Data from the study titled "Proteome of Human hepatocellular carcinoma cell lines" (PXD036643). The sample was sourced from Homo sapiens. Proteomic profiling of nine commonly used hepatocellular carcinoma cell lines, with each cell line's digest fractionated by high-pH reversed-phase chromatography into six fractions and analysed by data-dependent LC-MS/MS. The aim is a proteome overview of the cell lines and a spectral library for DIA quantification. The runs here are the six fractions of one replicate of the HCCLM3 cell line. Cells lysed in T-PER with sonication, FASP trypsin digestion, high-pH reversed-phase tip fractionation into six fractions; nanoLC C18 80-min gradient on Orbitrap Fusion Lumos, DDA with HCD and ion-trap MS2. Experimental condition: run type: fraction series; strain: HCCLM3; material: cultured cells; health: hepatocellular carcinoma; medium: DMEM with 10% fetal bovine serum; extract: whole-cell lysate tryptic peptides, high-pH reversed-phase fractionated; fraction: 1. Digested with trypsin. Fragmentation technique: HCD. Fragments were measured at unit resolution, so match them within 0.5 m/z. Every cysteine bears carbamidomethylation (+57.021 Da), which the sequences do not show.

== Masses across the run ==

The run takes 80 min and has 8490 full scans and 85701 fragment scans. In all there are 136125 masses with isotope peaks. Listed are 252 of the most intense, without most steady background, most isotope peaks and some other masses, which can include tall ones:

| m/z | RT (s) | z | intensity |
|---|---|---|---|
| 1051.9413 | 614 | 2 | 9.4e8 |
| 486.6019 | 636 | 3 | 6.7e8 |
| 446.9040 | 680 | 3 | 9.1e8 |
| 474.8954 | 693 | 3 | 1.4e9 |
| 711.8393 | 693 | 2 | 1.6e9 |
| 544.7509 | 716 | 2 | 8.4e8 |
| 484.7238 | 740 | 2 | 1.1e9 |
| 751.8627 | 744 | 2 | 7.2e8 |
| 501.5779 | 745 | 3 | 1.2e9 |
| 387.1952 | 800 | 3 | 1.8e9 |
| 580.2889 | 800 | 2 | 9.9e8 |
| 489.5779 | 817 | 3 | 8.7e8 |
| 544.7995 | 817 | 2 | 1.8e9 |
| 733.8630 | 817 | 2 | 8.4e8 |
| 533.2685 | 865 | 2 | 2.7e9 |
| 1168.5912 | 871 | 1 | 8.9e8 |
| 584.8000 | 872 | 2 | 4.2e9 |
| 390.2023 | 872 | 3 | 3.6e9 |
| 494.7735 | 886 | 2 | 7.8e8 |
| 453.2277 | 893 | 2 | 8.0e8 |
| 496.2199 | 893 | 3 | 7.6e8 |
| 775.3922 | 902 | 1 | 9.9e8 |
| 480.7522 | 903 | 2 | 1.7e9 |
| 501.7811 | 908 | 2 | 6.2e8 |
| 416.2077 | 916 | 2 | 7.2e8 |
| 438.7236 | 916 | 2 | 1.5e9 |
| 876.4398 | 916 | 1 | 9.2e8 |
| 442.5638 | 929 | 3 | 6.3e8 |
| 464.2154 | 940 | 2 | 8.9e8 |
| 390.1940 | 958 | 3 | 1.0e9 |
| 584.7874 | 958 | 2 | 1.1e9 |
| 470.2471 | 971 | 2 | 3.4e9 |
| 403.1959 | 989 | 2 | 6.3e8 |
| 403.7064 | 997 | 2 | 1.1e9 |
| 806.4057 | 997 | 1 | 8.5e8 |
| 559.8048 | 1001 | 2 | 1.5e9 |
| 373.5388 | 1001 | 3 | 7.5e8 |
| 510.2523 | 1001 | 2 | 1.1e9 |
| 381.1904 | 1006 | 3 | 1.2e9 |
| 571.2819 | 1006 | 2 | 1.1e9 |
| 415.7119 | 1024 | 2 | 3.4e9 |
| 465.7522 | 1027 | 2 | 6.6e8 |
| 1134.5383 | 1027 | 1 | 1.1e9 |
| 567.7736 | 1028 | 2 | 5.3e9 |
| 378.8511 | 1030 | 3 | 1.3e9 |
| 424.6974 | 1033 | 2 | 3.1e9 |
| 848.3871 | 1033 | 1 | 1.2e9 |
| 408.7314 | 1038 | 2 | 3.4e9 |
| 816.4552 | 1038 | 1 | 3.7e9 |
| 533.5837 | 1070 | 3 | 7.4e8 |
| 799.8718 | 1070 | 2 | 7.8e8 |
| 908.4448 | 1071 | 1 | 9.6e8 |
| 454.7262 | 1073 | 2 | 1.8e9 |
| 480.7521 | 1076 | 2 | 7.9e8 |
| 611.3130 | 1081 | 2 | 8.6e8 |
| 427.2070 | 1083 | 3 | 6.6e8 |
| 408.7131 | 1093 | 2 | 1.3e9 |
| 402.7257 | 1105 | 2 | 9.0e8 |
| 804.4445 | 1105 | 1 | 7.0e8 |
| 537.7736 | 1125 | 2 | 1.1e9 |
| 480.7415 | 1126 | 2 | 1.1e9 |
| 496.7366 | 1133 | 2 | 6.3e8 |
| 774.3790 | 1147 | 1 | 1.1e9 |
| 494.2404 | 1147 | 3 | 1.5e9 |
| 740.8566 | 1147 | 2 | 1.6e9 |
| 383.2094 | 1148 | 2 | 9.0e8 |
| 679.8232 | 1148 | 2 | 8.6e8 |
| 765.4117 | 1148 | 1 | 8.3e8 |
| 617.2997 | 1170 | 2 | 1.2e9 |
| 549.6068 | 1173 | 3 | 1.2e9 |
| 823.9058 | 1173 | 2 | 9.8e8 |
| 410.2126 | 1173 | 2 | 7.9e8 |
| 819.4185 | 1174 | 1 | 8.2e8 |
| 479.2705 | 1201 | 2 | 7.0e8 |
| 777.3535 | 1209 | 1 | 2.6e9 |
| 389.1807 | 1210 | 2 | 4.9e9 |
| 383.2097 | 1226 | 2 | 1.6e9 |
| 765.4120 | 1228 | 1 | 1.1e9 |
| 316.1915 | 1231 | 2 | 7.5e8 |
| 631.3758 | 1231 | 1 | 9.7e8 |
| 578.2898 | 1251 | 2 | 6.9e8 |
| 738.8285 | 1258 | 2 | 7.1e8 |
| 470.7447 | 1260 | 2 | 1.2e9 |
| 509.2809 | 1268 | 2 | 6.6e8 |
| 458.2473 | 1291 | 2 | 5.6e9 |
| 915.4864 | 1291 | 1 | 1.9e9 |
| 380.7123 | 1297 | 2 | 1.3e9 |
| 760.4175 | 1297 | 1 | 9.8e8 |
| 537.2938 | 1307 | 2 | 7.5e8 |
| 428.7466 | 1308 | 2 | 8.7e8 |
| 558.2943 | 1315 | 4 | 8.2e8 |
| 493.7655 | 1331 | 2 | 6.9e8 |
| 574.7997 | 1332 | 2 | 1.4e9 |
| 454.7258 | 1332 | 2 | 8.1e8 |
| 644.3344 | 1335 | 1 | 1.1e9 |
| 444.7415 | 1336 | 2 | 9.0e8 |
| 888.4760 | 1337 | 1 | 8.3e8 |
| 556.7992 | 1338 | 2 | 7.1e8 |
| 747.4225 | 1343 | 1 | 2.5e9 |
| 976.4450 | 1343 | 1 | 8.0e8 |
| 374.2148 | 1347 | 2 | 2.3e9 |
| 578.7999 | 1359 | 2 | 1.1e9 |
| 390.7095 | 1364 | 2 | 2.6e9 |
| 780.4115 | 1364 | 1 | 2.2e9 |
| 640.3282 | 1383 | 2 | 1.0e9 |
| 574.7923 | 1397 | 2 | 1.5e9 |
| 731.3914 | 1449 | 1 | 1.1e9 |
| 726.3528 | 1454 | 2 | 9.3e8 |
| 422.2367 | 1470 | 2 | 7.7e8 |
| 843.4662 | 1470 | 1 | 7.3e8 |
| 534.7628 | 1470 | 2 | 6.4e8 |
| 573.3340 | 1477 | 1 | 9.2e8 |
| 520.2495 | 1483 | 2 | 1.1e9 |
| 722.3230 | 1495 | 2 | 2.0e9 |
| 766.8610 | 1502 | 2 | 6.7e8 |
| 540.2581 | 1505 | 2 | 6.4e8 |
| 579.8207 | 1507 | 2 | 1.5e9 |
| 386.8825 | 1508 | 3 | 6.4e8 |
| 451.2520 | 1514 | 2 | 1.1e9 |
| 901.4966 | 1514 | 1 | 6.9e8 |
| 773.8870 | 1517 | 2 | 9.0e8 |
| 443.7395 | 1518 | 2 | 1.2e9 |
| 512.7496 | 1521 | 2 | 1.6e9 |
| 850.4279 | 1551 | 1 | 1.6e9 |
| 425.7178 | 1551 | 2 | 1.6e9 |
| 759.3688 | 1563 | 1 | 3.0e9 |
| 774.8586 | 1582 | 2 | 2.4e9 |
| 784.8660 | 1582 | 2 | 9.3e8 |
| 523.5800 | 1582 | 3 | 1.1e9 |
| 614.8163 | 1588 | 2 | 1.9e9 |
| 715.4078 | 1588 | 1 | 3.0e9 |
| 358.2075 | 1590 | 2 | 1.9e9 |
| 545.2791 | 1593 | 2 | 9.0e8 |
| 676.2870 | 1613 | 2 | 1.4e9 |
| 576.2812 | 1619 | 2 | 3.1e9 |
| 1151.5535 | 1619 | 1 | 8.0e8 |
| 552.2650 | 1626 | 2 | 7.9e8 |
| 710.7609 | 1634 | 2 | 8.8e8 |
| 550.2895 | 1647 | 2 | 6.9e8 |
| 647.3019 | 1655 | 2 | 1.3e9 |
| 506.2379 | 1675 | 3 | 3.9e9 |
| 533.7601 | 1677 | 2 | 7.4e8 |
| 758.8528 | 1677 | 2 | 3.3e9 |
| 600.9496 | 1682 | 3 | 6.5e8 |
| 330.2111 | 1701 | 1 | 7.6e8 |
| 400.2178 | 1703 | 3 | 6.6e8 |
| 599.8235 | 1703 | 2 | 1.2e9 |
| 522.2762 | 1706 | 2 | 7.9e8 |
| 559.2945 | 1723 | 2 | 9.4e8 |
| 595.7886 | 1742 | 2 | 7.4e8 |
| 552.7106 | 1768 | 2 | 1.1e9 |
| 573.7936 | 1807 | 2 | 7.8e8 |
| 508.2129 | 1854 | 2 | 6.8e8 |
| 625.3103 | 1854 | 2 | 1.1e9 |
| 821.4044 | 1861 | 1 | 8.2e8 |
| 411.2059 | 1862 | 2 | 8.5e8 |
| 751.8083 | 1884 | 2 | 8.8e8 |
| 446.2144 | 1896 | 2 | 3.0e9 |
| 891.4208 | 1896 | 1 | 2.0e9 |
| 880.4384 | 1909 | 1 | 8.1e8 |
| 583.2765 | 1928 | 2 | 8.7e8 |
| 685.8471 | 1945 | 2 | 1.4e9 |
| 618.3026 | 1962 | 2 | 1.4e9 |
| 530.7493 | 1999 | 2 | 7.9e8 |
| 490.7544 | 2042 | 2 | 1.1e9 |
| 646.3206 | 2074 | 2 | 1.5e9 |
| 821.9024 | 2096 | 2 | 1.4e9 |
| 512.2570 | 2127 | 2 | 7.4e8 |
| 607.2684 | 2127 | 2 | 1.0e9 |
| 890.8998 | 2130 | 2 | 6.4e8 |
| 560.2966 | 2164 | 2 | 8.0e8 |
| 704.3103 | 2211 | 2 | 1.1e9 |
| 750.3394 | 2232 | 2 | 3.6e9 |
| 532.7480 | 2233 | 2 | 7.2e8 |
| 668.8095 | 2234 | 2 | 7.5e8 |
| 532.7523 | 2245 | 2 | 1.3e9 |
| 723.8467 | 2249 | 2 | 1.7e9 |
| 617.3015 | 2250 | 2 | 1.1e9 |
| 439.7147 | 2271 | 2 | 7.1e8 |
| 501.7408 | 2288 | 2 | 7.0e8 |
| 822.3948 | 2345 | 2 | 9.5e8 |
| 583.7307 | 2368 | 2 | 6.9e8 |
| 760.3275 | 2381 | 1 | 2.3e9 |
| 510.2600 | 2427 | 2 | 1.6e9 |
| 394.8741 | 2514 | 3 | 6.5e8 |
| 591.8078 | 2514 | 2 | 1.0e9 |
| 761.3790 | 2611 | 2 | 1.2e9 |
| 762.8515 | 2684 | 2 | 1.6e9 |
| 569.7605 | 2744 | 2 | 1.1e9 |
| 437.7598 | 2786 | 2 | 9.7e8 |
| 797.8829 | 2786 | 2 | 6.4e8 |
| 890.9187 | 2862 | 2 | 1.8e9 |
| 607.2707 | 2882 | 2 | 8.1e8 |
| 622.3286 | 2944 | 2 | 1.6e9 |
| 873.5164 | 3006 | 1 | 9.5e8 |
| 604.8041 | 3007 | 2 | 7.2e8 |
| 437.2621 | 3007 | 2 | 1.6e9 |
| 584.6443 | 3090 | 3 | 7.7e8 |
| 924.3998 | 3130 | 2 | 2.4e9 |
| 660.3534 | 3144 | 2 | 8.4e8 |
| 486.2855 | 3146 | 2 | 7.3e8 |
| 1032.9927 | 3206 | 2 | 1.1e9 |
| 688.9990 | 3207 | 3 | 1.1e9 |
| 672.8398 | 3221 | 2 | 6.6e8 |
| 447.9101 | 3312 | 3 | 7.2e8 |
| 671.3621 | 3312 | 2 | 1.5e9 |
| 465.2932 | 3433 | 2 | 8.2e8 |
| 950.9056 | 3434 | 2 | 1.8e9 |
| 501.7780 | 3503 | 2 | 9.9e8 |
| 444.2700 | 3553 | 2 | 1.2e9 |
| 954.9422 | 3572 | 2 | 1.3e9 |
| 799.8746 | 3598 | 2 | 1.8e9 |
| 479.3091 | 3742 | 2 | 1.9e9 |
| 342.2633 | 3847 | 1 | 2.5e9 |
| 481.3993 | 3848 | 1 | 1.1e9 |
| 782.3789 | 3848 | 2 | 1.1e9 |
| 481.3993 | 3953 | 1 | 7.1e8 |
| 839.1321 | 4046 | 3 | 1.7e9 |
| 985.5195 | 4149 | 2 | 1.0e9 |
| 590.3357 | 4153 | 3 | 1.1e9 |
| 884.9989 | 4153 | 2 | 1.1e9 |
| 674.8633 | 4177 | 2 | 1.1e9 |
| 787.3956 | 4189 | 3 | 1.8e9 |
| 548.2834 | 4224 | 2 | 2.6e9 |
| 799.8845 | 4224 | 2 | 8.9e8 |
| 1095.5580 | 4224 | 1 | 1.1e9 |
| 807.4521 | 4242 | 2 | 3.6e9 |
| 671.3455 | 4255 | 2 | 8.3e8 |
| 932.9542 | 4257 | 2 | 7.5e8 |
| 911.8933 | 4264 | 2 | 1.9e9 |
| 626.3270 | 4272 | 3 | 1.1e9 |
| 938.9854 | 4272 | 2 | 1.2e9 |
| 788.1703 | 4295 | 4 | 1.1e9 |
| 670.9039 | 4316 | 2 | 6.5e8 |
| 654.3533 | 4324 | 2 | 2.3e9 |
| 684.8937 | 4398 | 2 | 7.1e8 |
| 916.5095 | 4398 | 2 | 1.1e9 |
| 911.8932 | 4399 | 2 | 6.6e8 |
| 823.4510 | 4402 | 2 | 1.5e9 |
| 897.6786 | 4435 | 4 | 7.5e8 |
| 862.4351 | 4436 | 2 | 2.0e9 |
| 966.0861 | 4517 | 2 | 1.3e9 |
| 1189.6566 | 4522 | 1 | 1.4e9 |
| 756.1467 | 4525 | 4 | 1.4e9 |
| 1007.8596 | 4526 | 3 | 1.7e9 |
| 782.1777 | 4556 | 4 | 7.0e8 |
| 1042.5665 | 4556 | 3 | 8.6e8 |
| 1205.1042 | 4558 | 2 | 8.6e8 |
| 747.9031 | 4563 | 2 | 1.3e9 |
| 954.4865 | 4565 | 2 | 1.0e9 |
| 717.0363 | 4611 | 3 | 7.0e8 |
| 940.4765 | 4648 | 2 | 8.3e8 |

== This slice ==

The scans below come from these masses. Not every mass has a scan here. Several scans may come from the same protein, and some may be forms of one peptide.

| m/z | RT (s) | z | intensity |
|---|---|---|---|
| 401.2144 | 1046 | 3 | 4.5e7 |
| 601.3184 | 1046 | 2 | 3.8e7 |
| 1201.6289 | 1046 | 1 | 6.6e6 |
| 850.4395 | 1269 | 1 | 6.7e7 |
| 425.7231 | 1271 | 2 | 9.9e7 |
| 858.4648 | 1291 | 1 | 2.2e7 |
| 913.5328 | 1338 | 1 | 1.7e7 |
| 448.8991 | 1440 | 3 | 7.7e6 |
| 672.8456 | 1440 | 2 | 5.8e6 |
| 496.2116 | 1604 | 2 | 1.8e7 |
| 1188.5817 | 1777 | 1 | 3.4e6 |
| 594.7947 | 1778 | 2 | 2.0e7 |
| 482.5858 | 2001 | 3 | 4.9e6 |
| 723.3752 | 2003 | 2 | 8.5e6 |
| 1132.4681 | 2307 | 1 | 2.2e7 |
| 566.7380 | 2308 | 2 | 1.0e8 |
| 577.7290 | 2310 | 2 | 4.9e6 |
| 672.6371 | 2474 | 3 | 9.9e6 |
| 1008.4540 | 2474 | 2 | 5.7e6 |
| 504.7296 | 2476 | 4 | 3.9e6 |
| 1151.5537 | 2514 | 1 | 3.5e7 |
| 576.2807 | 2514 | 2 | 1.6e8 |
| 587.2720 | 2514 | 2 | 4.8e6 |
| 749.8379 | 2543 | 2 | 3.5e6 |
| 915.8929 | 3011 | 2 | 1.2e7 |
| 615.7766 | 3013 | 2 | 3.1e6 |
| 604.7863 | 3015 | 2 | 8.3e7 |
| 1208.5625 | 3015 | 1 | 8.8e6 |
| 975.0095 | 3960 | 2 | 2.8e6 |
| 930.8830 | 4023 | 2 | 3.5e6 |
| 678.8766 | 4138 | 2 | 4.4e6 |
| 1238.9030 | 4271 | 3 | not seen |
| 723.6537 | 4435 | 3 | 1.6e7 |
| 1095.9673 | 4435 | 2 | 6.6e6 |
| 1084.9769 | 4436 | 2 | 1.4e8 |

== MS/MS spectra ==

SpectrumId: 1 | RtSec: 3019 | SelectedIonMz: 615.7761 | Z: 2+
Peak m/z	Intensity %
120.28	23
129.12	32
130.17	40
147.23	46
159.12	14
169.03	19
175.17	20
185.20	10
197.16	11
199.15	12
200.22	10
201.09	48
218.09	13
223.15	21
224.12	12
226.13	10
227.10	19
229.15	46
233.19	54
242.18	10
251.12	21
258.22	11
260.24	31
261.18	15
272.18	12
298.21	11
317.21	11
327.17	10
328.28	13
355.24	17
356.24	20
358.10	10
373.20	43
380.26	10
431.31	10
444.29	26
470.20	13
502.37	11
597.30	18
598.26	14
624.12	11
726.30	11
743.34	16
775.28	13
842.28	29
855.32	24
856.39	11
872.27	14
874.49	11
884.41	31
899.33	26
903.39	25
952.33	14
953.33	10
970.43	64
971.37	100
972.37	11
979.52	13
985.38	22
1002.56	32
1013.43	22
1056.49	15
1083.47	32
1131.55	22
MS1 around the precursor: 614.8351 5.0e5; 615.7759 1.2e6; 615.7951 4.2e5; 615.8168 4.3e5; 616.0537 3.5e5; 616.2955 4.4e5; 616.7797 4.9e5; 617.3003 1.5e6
Peak assignments: y1 (147.23); y2 (218.09); y6 (726.30); y7 (855.32); y8 (970.43); y9 (1083.47); b2 (261.18); b7 (884.41); b8 (1013.43); y1-H2O (129.12); a2 (233.19); a9 (1056.49); y7 iso1 (856.39)
Leading candidate: FLDELEDEAK with a sodium ion in place of a proton (+21.982 Da) (unlocalised)
Confidence in the match: probable

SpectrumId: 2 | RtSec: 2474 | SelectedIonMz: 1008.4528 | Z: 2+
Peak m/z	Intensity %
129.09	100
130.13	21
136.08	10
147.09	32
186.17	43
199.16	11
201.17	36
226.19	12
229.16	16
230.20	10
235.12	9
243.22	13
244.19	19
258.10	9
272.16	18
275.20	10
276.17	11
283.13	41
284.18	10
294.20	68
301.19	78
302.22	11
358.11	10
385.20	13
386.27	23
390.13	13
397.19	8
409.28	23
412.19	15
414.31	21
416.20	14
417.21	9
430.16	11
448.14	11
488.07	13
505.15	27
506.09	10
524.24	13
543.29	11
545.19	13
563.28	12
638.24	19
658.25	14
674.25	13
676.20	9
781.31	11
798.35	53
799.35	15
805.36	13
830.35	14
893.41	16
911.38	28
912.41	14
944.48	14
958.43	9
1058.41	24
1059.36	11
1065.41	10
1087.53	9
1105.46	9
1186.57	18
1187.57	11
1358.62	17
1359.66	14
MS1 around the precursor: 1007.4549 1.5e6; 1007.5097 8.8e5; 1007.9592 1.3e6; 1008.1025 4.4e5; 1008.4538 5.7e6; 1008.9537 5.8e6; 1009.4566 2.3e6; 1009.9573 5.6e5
Peak assignments: y1 (147.09); y2 (294.20); y3 (409.28); y4 (524.24); y5 (638.24); y6 (798.35); y7 (911.38); y8 (1058.41); y9 (1186.57); y11 (1358.62); b2 (186.17); b3 (301.19); b4 (414.31); b5 (543.29); b6 (658.25); b8 (830.35); b9 (958.43); b10 (1105.46); y1-H2O (129.09); y2-H2O (276.17); y6-NH3 (781.31); y7-H2O (893.41); b3-H2O (283.13); b4-NH3 (397.19); b10-H2O (1087.53); a4 (386.27); y6 iso1 (799.35); y7 iso1 (912.41); y8 iso1 (1059.36); y9 iso1 (1187.57); y11 iso1 (1359.66)
Leading candidate: GKDIEDGDKFICNDDFK
Confidence in the match: secure

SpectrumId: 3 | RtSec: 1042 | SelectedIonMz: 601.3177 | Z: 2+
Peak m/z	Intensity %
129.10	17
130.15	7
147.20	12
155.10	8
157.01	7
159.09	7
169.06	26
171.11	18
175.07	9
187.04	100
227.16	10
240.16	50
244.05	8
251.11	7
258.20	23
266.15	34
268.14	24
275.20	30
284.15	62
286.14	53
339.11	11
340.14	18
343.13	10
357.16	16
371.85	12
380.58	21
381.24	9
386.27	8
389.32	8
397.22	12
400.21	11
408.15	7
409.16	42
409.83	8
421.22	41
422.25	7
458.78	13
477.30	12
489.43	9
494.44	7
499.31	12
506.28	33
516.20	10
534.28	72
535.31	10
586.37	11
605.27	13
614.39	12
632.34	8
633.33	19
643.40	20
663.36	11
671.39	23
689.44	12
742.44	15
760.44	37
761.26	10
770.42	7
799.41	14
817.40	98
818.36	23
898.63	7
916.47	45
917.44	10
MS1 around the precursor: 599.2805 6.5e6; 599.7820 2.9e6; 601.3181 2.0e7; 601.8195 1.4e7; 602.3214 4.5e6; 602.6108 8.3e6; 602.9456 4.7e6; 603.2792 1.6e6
Peak assignments: y1 (147.20); y2 (284.15); y3 (421.22); y4 (534.28); y5 (663.36); y6 (760.44); y7 (817.40); y7^2 (409.16); y8 (916.47); y8^2 (458.78); b2 (187.04); b3 (286.14); y1-H2O (129.10); y2-H2O (266.15); y4-H2O (516.20); y7-H2O (799.41); b2-H2O (169.06); b3-H2O (268.14); a2 (159.09); a3 (258.20); a4 (357.16); y3 iso1 (422.25); y4 iso1 (535.31); y6 iso1 (761.26); y7 iso1 (818.36); y8 iso1 (917.44)
Leading candidate: EGVVGPELHHK
Confidence in the match: secure

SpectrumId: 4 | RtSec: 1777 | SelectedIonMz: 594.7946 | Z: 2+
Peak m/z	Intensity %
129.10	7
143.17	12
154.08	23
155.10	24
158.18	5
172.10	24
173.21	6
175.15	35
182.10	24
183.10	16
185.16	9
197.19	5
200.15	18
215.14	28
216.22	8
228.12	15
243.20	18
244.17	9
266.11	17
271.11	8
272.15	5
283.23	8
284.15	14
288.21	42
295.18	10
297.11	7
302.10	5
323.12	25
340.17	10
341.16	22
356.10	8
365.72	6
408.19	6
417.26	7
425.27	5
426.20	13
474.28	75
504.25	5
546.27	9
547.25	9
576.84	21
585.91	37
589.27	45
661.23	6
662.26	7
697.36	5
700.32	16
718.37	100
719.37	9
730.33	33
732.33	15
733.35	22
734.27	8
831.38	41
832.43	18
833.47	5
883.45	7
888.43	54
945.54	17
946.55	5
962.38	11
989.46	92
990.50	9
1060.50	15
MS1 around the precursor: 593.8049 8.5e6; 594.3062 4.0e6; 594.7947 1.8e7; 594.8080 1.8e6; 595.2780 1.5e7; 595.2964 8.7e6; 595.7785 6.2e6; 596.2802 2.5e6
Peak assignments: y1 (175.15); y2 (288.21); y3 (417.26); y4 (474.28); y5 (589.27); y5^2 (295.18); y6 (718.37); y7 (831.38); y8 (888.43); y9 (989.46); y10 (1060.50); b2 (200.15); y1-NH3 (158.18); y2-NH3 (271.11); y6-H2O (700.32); b2-H2O (182.10); b3-H2O (283.23); b3-NH3 (284.15); b4-H2O (340.17); b4-NH3 (341.16); b7-H2O (697.36); b9-H2O (883.45); a2 (172.10); parent-H2O^2 (585.91); y6 iso1 (719.37); y7 iso1 (832.43); y9 iso1 (990.50)
Leading candidate: QATGIEDGELR
Confidence in the match: secure

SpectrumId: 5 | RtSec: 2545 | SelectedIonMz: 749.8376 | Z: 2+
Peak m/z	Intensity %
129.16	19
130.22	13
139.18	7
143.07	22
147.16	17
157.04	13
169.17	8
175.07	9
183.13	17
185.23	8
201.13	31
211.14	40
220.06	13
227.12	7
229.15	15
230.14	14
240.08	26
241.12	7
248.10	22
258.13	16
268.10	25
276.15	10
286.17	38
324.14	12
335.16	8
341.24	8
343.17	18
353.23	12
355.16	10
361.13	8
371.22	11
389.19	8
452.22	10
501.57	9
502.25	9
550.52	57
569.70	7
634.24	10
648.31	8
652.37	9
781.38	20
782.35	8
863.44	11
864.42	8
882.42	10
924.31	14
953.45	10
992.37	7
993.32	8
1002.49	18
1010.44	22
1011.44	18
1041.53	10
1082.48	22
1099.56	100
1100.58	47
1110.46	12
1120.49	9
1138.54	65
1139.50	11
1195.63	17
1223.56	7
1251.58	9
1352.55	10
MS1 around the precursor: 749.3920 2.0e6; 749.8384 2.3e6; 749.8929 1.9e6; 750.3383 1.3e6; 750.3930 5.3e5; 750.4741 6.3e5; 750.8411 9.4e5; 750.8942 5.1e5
Peak assignments: y1 (147.16); y2 (276.15); y3 (389.19); y9 (1041.53); y10 (1138.54); y10^2 (569.70); y11 (1251.58); b2 (248.10); b3 (361.13); b8 (924.31); b10 (1110.46); b11 (1223.56); b12 (1352.55); y1-H2O (129.16); y2-H2O (258.13); y3-H2O (371.22); y8-NH3 (953.45); y10-H2O (1120.49); b3-H2O (343.17); b9-H2O (993.32); a2 (220.06); a7 (781.38); a10 (1082.48); y10 iso1 (1139.50)
Leading candidate: CSLPAEEDSVLEK + a sodium ion in place of a proton (+21.982 Da) (site open)
Confidence in the match: probable

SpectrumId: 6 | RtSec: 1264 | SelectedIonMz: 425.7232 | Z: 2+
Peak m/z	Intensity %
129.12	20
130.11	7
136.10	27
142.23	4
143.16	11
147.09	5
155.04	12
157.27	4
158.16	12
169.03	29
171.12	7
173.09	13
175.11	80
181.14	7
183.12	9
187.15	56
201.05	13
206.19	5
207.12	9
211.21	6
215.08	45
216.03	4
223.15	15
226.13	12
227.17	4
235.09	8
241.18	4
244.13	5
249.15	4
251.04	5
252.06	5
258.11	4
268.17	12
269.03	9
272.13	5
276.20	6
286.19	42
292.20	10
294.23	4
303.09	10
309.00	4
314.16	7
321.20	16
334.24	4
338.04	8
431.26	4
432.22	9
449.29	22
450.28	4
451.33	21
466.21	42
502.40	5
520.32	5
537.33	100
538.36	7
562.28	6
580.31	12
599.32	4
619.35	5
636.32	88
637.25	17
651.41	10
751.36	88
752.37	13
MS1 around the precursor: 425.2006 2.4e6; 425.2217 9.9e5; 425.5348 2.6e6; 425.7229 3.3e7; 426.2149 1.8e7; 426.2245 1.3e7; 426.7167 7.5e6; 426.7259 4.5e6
Peak assignments: y1 (175.11); y2 (303.09); y3 (466.21); y4 (537.33); y5 (636.32); y6 (751.36); b2 (215.08); b3 (314.16); y1-NH3 (158.16); y3-NH3 (449.29); y5-NH3 (619.35); a2 (187.15); a3 (286.19); imm(Y) (136.10); y3-NH3 iso1 (450.28); y4 iso1 (538.36); y5 iso1 (637.25); y6 iso1 (752.37)
Leading candidate: VDVAYQR
Confidence in the match: secure

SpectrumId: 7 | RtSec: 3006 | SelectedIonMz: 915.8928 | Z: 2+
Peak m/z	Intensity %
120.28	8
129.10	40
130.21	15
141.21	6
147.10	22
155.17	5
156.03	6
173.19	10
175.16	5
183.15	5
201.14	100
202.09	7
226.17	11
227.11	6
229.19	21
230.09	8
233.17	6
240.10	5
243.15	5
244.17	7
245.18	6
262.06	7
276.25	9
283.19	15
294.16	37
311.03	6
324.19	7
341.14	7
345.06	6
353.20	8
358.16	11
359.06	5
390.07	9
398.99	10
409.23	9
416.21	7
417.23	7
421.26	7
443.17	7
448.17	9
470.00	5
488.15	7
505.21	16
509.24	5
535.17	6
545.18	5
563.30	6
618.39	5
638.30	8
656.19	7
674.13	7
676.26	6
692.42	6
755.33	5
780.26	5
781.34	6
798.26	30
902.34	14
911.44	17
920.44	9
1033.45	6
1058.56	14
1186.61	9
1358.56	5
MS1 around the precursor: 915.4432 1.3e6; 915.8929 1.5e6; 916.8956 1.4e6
Compared with scan 2, this peptide measures about 185.12 Da lighter. The peaks in common include that scan's y2, y3, y5, y6, y7, y8, y9 and y11. Shifted by that mass: scan 2's b4 to 229.19 (b2 here), b5 to 358.16 (b3 here), b10 to 920.44 (b8 here).
Peak assignments: y1 (147.10); y2 (294.16); y3 (409.23); y5 (638.30); y6 (798.26); y7 (911.44); y8 (1058.56); y9 (1186.61); y11 (1358.56); b2 (229.19); b3 (358.16); b8 (920.44); b9 (1033.45); y1-H2O (129.10); y2-H2O (276.25); y6-H2O (780.26); y6-NH3 (781.34); b3-NH3 (341.14); b7-H2O (755.33); b8-H2O (902.34); a2 (201.14); imm(F) (120.28)
Leading candidate: DIEDGDKFICNDDFK
Confidence in the match: secure

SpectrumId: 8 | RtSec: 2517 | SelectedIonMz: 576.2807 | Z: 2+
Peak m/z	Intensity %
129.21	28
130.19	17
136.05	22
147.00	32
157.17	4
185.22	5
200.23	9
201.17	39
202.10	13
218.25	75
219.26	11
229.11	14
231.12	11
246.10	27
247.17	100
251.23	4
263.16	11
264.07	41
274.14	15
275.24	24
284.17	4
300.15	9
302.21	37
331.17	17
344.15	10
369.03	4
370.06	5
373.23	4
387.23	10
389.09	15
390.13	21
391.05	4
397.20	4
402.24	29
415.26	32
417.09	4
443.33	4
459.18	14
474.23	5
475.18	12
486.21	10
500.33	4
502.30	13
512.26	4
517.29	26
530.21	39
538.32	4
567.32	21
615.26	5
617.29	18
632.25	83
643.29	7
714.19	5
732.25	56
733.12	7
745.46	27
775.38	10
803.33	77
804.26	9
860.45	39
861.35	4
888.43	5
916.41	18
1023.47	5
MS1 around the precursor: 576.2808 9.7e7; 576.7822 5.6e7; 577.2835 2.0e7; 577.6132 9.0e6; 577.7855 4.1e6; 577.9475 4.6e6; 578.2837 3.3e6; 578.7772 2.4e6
Peak assignments: y1 (147.00); y2 (218.25); y3 (331.17); y4 (402.24); y5 (517.29); y6 (632.25); y7 (745.46); y7^2 (373.23); y8 (860.45); y9 (1023.47); y9^2 (512.26); y1-H2O (129.21); y2-H2O (200.23); y5-NH3 (500.33); y6-NH3 (615.26); b2-H2O (274.14); b2-NH3 (275.24); b3-H2O (389.09); b3-NH3 (390.13); b4-H2O (502.30); b5-H2O (617.29); b6-H2O (732.25); b7-H2O (803.33); b8-H2O (916.41); a2 (264.07); parent-H2O^2 (567.32); imm(Y) (136.05); b3-NH3 iso1 (391.05); y8 iso1 (861.35)
Leading candidate: QYDIDDAIAK
Confidence in the match: secure

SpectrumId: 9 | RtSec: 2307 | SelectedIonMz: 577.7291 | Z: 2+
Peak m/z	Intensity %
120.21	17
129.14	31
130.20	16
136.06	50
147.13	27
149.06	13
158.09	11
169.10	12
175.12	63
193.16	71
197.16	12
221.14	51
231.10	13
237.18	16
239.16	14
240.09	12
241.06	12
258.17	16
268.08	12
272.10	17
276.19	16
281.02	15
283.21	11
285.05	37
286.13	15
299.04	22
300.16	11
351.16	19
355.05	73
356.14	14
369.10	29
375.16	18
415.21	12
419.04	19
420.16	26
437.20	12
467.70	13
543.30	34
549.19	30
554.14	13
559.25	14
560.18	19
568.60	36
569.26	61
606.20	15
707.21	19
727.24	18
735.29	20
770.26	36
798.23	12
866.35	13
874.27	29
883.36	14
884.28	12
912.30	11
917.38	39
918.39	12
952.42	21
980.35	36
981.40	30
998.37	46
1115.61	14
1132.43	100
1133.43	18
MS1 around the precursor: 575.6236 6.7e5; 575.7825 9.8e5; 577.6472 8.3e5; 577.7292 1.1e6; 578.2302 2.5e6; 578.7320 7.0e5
Peak assignments: y1 (175.12); y3 (420.16); y7^2 (467.70); b2 (221.14); b5 (606.20); b6 (735.29); b7 (866.35); b8 (980.35); y1-NH3 (158.09); y2-NH3 (272.10); y6-NH3 (770.26); y7-NH3 (917.38); b4-H2O (437.20); a2 (193.16); y4 or y8^2 (549.19); parent-H2O^2 (568.60); imm(F) (120.21); imm(Y) (136.06); y7-NH3 iso1 (918.39)
Leading candidate: GYFSEEMNR + a sodium ion in place of a proton (+21.982 Da) (site open)
Confidence in the match: probable

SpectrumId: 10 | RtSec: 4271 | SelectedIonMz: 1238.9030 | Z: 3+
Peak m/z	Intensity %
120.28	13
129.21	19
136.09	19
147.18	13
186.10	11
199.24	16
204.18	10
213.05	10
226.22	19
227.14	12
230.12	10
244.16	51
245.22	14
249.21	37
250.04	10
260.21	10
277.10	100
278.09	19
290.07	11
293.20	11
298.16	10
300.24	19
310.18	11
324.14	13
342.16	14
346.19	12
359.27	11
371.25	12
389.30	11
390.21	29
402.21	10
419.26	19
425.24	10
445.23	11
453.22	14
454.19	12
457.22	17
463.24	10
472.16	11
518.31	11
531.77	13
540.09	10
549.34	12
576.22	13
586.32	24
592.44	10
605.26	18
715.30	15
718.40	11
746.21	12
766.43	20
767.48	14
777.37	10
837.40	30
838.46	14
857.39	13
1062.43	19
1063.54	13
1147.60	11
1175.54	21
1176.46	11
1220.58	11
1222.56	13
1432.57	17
Peak assignments: y1 (147.18); y2 (244.16); y3 (359.27); y4 (472.16); y8 (857.39); b2 (213.05); b5 (549.34); b7 (766.43); b8 (837.40); b8^2 (419.26); b10 (1062.43); b10^2 (531.77); b11 (1175.54); y2-H2O (226.22); y3-NH3 (342.16); b3-NH3 (324.14); a11 (1147.60); imm(F) (120.28); imm(Y) (136.09); b8 iso1 (838.46); b10 iso1 (1063.54); b11 iso1 (1176.46)
Leading candidate: VLQAHGCAPQLYCTFNN[Deamidated]GLCYEFIQGEALDPK
Confidence in the match: favoured
Close rivals: VLQAHGCAPQLYCTFN[Deamidated]NGLCYEFIQGEALDPK (outside chance)
Too few site-determining ions to place the modification firmly.

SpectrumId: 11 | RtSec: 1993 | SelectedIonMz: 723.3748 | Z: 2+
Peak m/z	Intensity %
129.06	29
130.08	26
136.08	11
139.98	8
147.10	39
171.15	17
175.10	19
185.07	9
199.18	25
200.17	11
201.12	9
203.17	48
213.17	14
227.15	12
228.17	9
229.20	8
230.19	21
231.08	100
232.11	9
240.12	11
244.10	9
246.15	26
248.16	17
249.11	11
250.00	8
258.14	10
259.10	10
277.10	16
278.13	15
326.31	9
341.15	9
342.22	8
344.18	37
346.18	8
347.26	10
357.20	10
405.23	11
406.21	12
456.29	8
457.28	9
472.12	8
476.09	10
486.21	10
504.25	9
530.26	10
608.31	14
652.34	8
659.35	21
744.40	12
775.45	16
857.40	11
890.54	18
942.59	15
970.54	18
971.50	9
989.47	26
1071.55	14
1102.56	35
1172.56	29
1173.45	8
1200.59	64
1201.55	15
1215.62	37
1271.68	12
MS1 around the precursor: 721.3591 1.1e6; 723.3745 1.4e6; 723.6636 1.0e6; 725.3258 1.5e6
Peak assignments: y1 (147.10); y2 (246.15); y4 (504.25); y6 (775.45); y7 (890.54); y8 (989.47); y9 (1102.56); y10 (1215.62); y10^2 (608.31); b2 (231.08); b3 (344.18); b4 (457.28); b8 (942.59); b9 (1071.55); b10 (1200.59); y1-H2O (129.06); y3-H2O (357.20); a2 (203.17); a10 (1172.56); a11 (1271.68); y4-H2O or y8-H2O^2 (486.21); b10 iso1 (1201.55)
Leading candidate: TELLVDRDEEVK
Confidence in the match: secure

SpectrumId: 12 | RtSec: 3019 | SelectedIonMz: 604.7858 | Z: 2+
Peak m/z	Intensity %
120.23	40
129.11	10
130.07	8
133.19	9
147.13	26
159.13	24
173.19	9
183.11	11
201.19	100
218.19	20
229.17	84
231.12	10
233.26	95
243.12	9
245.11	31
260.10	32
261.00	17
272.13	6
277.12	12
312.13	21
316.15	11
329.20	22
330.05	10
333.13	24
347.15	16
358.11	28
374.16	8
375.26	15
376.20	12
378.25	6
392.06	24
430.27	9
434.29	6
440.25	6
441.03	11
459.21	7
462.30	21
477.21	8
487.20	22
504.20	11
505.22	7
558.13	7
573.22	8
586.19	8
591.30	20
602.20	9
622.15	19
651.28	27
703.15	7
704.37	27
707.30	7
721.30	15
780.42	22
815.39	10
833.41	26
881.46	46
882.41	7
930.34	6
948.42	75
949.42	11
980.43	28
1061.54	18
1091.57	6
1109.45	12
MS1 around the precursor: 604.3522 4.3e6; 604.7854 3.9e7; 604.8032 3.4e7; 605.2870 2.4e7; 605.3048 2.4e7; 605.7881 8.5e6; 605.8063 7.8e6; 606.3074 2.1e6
Compared with scan 1, this peptide measures about 21.98 Da lighter. Recurring here: that scan's y1 and y2. Shifted by that mass: that scan's y6 to 704.37, y7 to 833.41, y8 to 948.42, y9 to 1061.54.
Peak assignments: y1 (147.13); y2 (218.19); y3 (347.15); y4 (462.30); y5 (591.30); y6 (704.37); y7 (833.41); y8 (948.42); y9 (1061.54); b3 (376.20); b4 (505.22); y1-H2O (129.11); y2-NH3 (201.19); y3-H2O (329.20); y5-H2O (573.22); y7-H2O (815.39); y8-H2O (930.34); b2-H2O (243.12); b3-H2O (358.11); b4-H2O (487.20); a2 (233.26); a4 (477.21); y8 iso1 (949.42)
Leading candidate: FLDELEDEAK
Confidence in the match: secure

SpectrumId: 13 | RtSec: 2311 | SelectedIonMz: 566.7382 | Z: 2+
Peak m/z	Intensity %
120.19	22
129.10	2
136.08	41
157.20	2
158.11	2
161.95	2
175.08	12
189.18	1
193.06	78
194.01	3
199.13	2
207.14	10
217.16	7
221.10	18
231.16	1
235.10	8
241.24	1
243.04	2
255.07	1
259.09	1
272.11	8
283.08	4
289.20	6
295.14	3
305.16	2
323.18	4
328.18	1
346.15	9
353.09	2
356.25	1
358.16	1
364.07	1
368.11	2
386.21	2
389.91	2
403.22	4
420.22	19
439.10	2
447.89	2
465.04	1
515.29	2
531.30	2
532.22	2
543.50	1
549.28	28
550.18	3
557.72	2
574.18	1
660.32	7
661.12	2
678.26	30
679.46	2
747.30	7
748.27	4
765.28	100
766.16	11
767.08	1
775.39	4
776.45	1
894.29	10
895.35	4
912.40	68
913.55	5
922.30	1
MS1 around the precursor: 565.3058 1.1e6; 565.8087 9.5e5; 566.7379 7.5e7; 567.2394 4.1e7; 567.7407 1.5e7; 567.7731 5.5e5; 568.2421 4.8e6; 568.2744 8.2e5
Compared with scan 9, this peptide measures about 21.98 Da lighter. Shared peaks include that scan's b2, y1 and y3.
Peak assignments: y1 (175.08); y2 (289.20); y3 (420.22); y4 (549.28); y5 (678.26); y6 (765.28); y7 (912.40); b2 (221.10); b3 (368.11); y2-NH3 (272.11); y3-NH3 (403.22); y4-H2O (531.30); y5-H2O (660.32); y6-H2O (747.30); y7-H2O (894.29); a2 (193.06); imm(F) (120.19); imm(Y) (136.08); y4 iso1 (550.18); y5-H2O iso1 (661.12); y5 iso1 (679.46); y6 iso1 (766.16); y7 iso1 (913.55)
Leading candidate: GYFSEEMNR
Confidence in the match: secure

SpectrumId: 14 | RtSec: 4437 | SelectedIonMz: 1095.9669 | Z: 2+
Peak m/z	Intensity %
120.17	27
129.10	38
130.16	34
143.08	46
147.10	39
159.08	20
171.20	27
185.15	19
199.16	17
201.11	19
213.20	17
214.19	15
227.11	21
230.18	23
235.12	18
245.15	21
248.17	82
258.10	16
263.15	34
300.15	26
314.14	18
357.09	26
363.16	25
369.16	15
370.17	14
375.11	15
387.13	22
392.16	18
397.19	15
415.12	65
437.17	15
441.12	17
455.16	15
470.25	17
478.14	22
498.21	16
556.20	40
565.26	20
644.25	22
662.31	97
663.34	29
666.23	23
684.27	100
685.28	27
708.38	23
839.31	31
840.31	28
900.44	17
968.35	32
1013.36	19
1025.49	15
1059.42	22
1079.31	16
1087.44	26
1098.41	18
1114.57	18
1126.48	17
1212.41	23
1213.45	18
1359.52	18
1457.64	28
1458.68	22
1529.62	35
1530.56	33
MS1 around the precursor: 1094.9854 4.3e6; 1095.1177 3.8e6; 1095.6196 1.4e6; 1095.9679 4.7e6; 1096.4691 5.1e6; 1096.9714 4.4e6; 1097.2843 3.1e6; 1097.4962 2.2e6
Peak assignments: y1 (147.10); y2 (248.17); y3 (363.16); y4 (478.14); y5 (565.26); y6 (662.31); y8 (900.44); y9 (1013.36); y10 (1126.48); b2 (171.20); b13 (1529.62); y1-H2O (129.10); y2-H2O (230.18); y6-H2O (644.25); b3-H2O (300.15); b4-H2O (415.12); a2 (143.08); imm(F) (120.17); b13 iso1 (1530.56)
Leading candidate: GLFDEEMNEILTDPSDDTK + a sodium ion in place of a proton (+21.982 Da) (site open)
Confidence in the match: probable

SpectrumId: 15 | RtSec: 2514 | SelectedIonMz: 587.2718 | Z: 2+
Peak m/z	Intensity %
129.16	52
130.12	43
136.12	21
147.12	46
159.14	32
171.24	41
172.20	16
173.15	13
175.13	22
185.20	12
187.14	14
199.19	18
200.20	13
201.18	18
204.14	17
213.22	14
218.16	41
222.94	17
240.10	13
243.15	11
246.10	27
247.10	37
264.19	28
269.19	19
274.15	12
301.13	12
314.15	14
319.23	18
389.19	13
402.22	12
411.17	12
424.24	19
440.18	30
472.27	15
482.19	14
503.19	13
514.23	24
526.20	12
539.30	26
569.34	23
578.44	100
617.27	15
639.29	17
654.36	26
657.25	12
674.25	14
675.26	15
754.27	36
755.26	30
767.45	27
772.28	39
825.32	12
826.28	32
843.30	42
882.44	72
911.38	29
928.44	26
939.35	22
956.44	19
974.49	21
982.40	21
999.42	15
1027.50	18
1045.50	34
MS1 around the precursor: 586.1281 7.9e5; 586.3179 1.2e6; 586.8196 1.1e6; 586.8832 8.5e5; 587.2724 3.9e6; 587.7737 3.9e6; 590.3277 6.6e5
Relative to scan 8, the neutral mass is about 21.98 Da heavier. Shared peaks include scan 8's y1, y2 and y4. Moved by the same mass: that scan's y5 to 539.30, y6 to 654.36, y7 to 767.45, y8 to 882.44, y9 to 1045.50.
Peak assignments: y1 (147.12); y2 (218.16); y4 (402.22); y5 (539.30); y6 (654.36); y7 (767.45); y8 (882.44); y9 (1045.50); b6 (772.28); b7 (843.30); b8 (956.44); y1-H2O (129.16); y2-NH3 (201.18); b2-H2O (274.15); b3-H2O (389.19); b4-NH3 (503.19); b5-H2O (617.27); b6-H2O (754.27); b7-H2O (825.32); b7-NH3 (826.28); b8-NH3 (939.35); a2 (264.19); a8 (928.44); a9 (999.42); b9 or y9-H2O (1027.50); parent-H2O^2 (578.44); imm(Y) (136.12)
Leading candidate: QYDIDDAIAK with a sodium ion in place of a proton (+21.982 Da) (unlocalised)
Confidence in the match: probable

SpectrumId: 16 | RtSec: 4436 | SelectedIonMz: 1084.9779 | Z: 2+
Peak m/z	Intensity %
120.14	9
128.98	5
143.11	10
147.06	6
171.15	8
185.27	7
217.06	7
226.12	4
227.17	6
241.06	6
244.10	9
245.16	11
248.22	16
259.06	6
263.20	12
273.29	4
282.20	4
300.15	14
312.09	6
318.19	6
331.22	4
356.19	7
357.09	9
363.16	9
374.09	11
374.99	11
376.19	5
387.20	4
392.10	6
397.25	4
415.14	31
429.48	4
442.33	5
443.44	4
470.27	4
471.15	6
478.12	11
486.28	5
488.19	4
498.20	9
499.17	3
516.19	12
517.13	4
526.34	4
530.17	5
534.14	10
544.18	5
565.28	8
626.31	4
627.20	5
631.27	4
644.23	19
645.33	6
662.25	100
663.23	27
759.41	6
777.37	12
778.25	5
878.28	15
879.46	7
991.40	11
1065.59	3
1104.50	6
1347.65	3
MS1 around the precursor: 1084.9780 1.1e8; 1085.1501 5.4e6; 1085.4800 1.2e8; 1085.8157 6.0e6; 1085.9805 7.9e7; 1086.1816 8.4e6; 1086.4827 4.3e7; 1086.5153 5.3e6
Against scan 14, this peptide measures about 21.98 Da lighter. The peaks in common include scan 14's b2, y1, y2, y3, y4, y5 and y6. Shifted by that mass: scan 14's y8 to 878.28, y9 to 991.40, y10 to 1104.50.
Peak assignments: y1 (147.06); y2 (248.22); y3 (363.16); y4 (478.12); y5 (565.28); y6 (662.25); y7 (777.37); y8 (878.28); y9 (991.40); y10 (1104.50); y12 (1347.65); b2 (171.15); b3 (318.19); b9 (1065.59); y1-H2O (128.98); y6-H2O (644.23); y7-H2O (759.41); b3-H2O (300.15); b4-H2O (415.14); b5-H2O (544.18); a2 (143.11); a5 (534.14); imm(F) (120.14); y7 iso1 (778.25); y8 iso1 (879.46)
Leading candidate: GLFDEEMNEILTDPSDDTK
Confidence in the match: secure

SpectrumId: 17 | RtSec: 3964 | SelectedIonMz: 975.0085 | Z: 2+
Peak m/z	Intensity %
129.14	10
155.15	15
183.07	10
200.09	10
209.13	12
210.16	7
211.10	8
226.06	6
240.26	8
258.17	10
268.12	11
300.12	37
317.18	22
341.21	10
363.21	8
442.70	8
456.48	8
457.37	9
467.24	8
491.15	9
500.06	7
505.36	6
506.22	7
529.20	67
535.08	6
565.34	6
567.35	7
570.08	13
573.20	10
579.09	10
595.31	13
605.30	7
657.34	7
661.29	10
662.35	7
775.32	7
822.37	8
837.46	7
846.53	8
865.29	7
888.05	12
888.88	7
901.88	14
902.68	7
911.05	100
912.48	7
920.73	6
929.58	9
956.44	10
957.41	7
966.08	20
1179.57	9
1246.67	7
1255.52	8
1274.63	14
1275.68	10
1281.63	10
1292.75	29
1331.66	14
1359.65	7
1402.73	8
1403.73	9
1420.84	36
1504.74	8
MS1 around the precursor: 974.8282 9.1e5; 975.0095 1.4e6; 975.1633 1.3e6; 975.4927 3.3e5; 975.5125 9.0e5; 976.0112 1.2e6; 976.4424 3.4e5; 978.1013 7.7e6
Peak assignments: no assignments
Leading candidate: no reliable match

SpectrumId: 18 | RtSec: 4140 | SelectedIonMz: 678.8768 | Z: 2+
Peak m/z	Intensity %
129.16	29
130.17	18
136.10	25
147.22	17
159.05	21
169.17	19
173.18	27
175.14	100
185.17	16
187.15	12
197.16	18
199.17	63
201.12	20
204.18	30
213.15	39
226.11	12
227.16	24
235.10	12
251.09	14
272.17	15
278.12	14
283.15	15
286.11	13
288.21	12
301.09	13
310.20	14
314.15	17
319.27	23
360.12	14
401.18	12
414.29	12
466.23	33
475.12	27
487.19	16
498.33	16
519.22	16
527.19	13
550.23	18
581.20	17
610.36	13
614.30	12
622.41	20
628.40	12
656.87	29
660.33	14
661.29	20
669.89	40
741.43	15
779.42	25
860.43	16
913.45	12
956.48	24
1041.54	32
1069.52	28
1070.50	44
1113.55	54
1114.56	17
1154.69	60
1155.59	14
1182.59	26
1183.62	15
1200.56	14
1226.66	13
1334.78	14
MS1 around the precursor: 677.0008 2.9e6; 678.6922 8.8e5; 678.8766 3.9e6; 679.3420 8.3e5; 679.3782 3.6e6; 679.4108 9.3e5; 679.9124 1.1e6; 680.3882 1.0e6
Peak assignments: y1 (175.14); y2 (288.21); y3 (401.18); y6 (779.42); y7^2 (466.23); y10^2 (622.41); b2 (227.16); b3 (314.15); b8 (956.48); b9 (1069.52); b10 (1182.59); y4-NH3 (498.33); y7-NH3 (913.45); y9-NH3 (1113.55); y10-NH3 (1226.66); b6-H2O (661.29); a2 (199.17); a3 (286.11); a9 (1041.54); parent-H2O^2 (669.89); imm(Y) (136.10); y9-NH3 iso1 (1114.56); b10 iso1 (1183.62)
Leading candidate: IISLETYNLLR plus a sodium ion in place of a proton (+21.982 Da), site not determined
Confidence in the match: probable

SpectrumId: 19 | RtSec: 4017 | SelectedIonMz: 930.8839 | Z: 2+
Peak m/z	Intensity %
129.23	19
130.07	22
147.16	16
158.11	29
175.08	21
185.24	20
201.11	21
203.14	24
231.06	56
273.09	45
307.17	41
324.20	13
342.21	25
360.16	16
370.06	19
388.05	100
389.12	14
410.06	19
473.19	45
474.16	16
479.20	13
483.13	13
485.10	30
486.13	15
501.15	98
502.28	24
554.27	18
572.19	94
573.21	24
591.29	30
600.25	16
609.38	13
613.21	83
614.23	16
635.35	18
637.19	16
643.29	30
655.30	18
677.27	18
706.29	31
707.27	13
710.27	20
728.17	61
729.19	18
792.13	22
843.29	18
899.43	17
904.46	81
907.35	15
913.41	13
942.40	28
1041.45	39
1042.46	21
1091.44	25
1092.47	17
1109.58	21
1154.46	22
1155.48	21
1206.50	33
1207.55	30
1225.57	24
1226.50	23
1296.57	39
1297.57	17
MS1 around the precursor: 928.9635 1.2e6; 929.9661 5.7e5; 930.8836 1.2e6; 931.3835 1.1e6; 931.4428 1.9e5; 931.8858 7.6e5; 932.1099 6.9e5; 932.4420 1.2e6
Peak assignments: no assignments
Leading candidate: no reliable match

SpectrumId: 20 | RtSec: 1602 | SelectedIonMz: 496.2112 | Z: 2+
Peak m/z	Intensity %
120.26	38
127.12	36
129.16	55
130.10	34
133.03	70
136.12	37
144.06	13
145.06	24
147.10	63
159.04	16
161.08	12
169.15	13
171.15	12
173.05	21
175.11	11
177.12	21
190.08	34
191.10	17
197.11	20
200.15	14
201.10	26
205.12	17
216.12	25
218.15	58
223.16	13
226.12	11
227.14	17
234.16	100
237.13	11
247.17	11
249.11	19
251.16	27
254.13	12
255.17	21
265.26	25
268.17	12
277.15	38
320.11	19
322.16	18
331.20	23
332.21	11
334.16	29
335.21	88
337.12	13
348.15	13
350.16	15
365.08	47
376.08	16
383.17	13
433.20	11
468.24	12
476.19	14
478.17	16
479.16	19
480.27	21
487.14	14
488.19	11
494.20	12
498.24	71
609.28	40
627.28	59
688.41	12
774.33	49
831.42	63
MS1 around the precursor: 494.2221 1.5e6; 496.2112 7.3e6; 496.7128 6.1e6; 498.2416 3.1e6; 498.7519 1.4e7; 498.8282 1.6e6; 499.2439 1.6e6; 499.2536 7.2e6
Peak assignments: y1 (147.10); y2 (234.16); y3 (335.21); y4 (498.24); y5 (627.28); y6 (774.33); y7 (831.42); b2 (218.15); b3 (365.08); b4 (494.20); y1-H2O (129.16); y2-H2O (216.12); y4-H2O (480.27); b4-H2O (476.19); a1 (133.03); a2 (190.08); a3 (337.12); parent-H2O^2 (487.14); imm(F) (120.26); imm(Y) (136.12)
Leading candidate: CGFEYTSK
Confidence in the match: secure

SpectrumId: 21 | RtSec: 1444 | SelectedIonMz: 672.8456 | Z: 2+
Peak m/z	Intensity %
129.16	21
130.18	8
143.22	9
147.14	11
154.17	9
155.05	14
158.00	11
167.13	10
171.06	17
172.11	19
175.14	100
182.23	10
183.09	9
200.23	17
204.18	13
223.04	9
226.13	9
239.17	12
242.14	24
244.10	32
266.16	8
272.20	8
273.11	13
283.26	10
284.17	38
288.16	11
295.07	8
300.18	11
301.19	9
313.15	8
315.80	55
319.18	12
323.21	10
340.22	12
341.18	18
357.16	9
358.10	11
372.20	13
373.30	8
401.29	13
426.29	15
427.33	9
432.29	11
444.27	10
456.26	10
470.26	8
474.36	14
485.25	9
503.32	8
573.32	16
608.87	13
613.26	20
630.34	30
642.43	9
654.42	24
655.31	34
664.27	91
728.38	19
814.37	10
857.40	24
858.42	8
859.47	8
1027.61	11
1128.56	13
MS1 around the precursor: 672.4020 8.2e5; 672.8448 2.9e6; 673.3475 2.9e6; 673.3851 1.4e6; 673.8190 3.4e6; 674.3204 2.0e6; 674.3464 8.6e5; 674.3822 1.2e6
Relative to scan 4, this peptide measures about 156.10 Da heavier. The peaks in common include that scan's b2 and y1. Moved by the same mass: scan 4's y2 to 444.27 (y3 here), y3 to 573.32 (y4 here), y4 to 630.34 (y5 here).
Peak assignments: y1 (175.14); y3 (444.27); y4 (573.32); y5 (630.34); y11^2 (608.87); b2 (200.23); b4 (358.10); y1-NH3 (158.00); y2-H2O (313.15); y3-H2O (426.29); y5-NH3 (613.26); y6-NH3 (728.38); y7-NH3 (857.40); y10-NH3 (1128.56); b2-H2O (182.23); b3-H2O (283.26); b3-NH3 (284.17); b4-H2O (340.22); b4-NH3 (341.18); a2 (172.11); a3 (273.11); parent-H2O^2 (664.27); y7-NH3 iso1 (858.42)
Leading candidate: QATGIEDGELRR
Confidence in the match: secure

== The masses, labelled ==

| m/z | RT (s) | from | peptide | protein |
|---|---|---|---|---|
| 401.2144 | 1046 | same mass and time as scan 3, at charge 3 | EGVVGPELHHK | PLEC |
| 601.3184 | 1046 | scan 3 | EGVVGPELHHK | PLEC |
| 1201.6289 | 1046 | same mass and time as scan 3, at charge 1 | EGVVGPELHHK | PLEC |
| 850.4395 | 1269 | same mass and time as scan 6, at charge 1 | VDVAYQR | PLEC (or a close relative) |
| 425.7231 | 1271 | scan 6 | VDVAYQR | PLEC (or a close relative) |
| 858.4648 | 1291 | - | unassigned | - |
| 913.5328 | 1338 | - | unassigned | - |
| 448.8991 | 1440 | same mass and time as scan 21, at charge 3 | QATGIEDGELRR | CUL4B |
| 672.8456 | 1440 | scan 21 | QATGIEDGELRR | CUL4B |
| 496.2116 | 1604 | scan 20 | CGFEYTSK | CUL1 |
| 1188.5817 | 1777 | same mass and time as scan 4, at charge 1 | QATGIEDGELR | CUL4B |
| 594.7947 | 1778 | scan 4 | QATGIEDGELR | CUL4B |
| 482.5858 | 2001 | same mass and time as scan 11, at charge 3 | TELLVDRDEEVK | ETNK1 |
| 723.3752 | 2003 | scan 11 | TELLVDRDEEVK | ETNK1 |
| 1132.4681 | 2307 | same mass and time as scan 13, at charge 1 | GYFSEEMNR | PLEC |
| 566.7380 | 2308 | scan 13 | GYFSEEMNR | PLEC |
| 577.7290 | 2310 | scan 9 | GYFSEEMNR with a sodium ion in place of a proton (+21.982 Da); the site is not settled | PLEC |
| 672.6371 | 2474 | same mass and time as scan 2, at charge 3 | GKDIEDGDKFICNDDFK | CUL4B |
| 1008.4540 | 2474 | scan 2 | GKDIEDGDKFICNDDFK | CUL4B |
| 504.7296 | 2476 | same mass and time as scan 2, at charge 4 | GKDIEDGDKFICNDDFK | CUL4B |
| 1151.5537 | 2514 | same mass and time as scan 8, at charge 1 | QYDIDDAIAK | PLEC |
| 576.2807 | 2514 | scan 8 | QYDIDDAIAK | PLEC |
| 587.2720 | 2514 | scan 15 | QYDIDDAIAK with a sodium ion in place of a proton (+21.982 Da) (unlocalised) | PLEC |
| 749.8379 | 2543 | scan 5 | CSLPAEEDSVLEK, carrying a sodium ion in place of a proton (+21.982 Da) at an undetermined site | MAP4 |
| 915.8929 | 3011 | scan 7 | DIEDGDKFICNDDFK | CUL4B |
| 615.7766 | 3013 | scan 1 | FLDELEDEAK and a sodium ion in place of a proton (+21.982 Da), position not fixed by the fragments | COA3 |
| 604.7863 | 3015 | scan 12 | FLDELEDEAK | COA3 |
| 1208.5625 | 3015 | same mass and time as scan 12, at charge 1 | FLDELEDEAK | COA3 |
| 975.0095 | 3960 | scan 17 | unassigned | - |
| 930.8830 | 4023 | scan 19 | unassigned | - |
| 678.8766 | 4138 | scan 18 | IISLETYNLLR with a sodium ion in place of a proton (+21.982 Da) (unlocalised) | PLEC |
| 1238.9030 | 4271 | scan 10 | VLQAHGCAPQLYCTFNN[Deamidated]GLCYEFIQGEALDPK (site uncertain) | ETNK1 |
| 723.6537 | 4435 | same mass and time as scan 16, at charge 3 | GLFDEEMNEILTDPSDDTK | PLEC |
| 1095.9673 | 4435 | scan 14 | GLFDEEMNEILTDPSDDTK with a sodium ion in place of a proton (+21.982 Da) (unlocalised) | PLEC |
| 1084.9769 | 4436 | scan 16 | GLFDEEMNEILTDPSDDTK | PLEC |

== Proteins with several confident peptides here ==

- Scans 2, 4, 7 and 21: 4 peptides of Cullin-4B (CUL4B, Q13620). These scans cover residues 769-780 and 799-815 of its 913 residues.
- Scans 3, 6, 8, 9, 13, 14, 15, 16 and 18: 6 peptides of Plectin (PLEC, Q15149). These scans cover residues 2893-2903, 3622-3637, 3794-3804, 4207-4225 and 4339-4348 of its 4684 residues. 1 of the peptides could also come from a close relative.
- Scans 10 and 11: 2 peptides of Ethanolamine kinase 1 (ETNK1, Q9HBU6). These scans cover residues 173-184 and 188-219 of its 452 residues.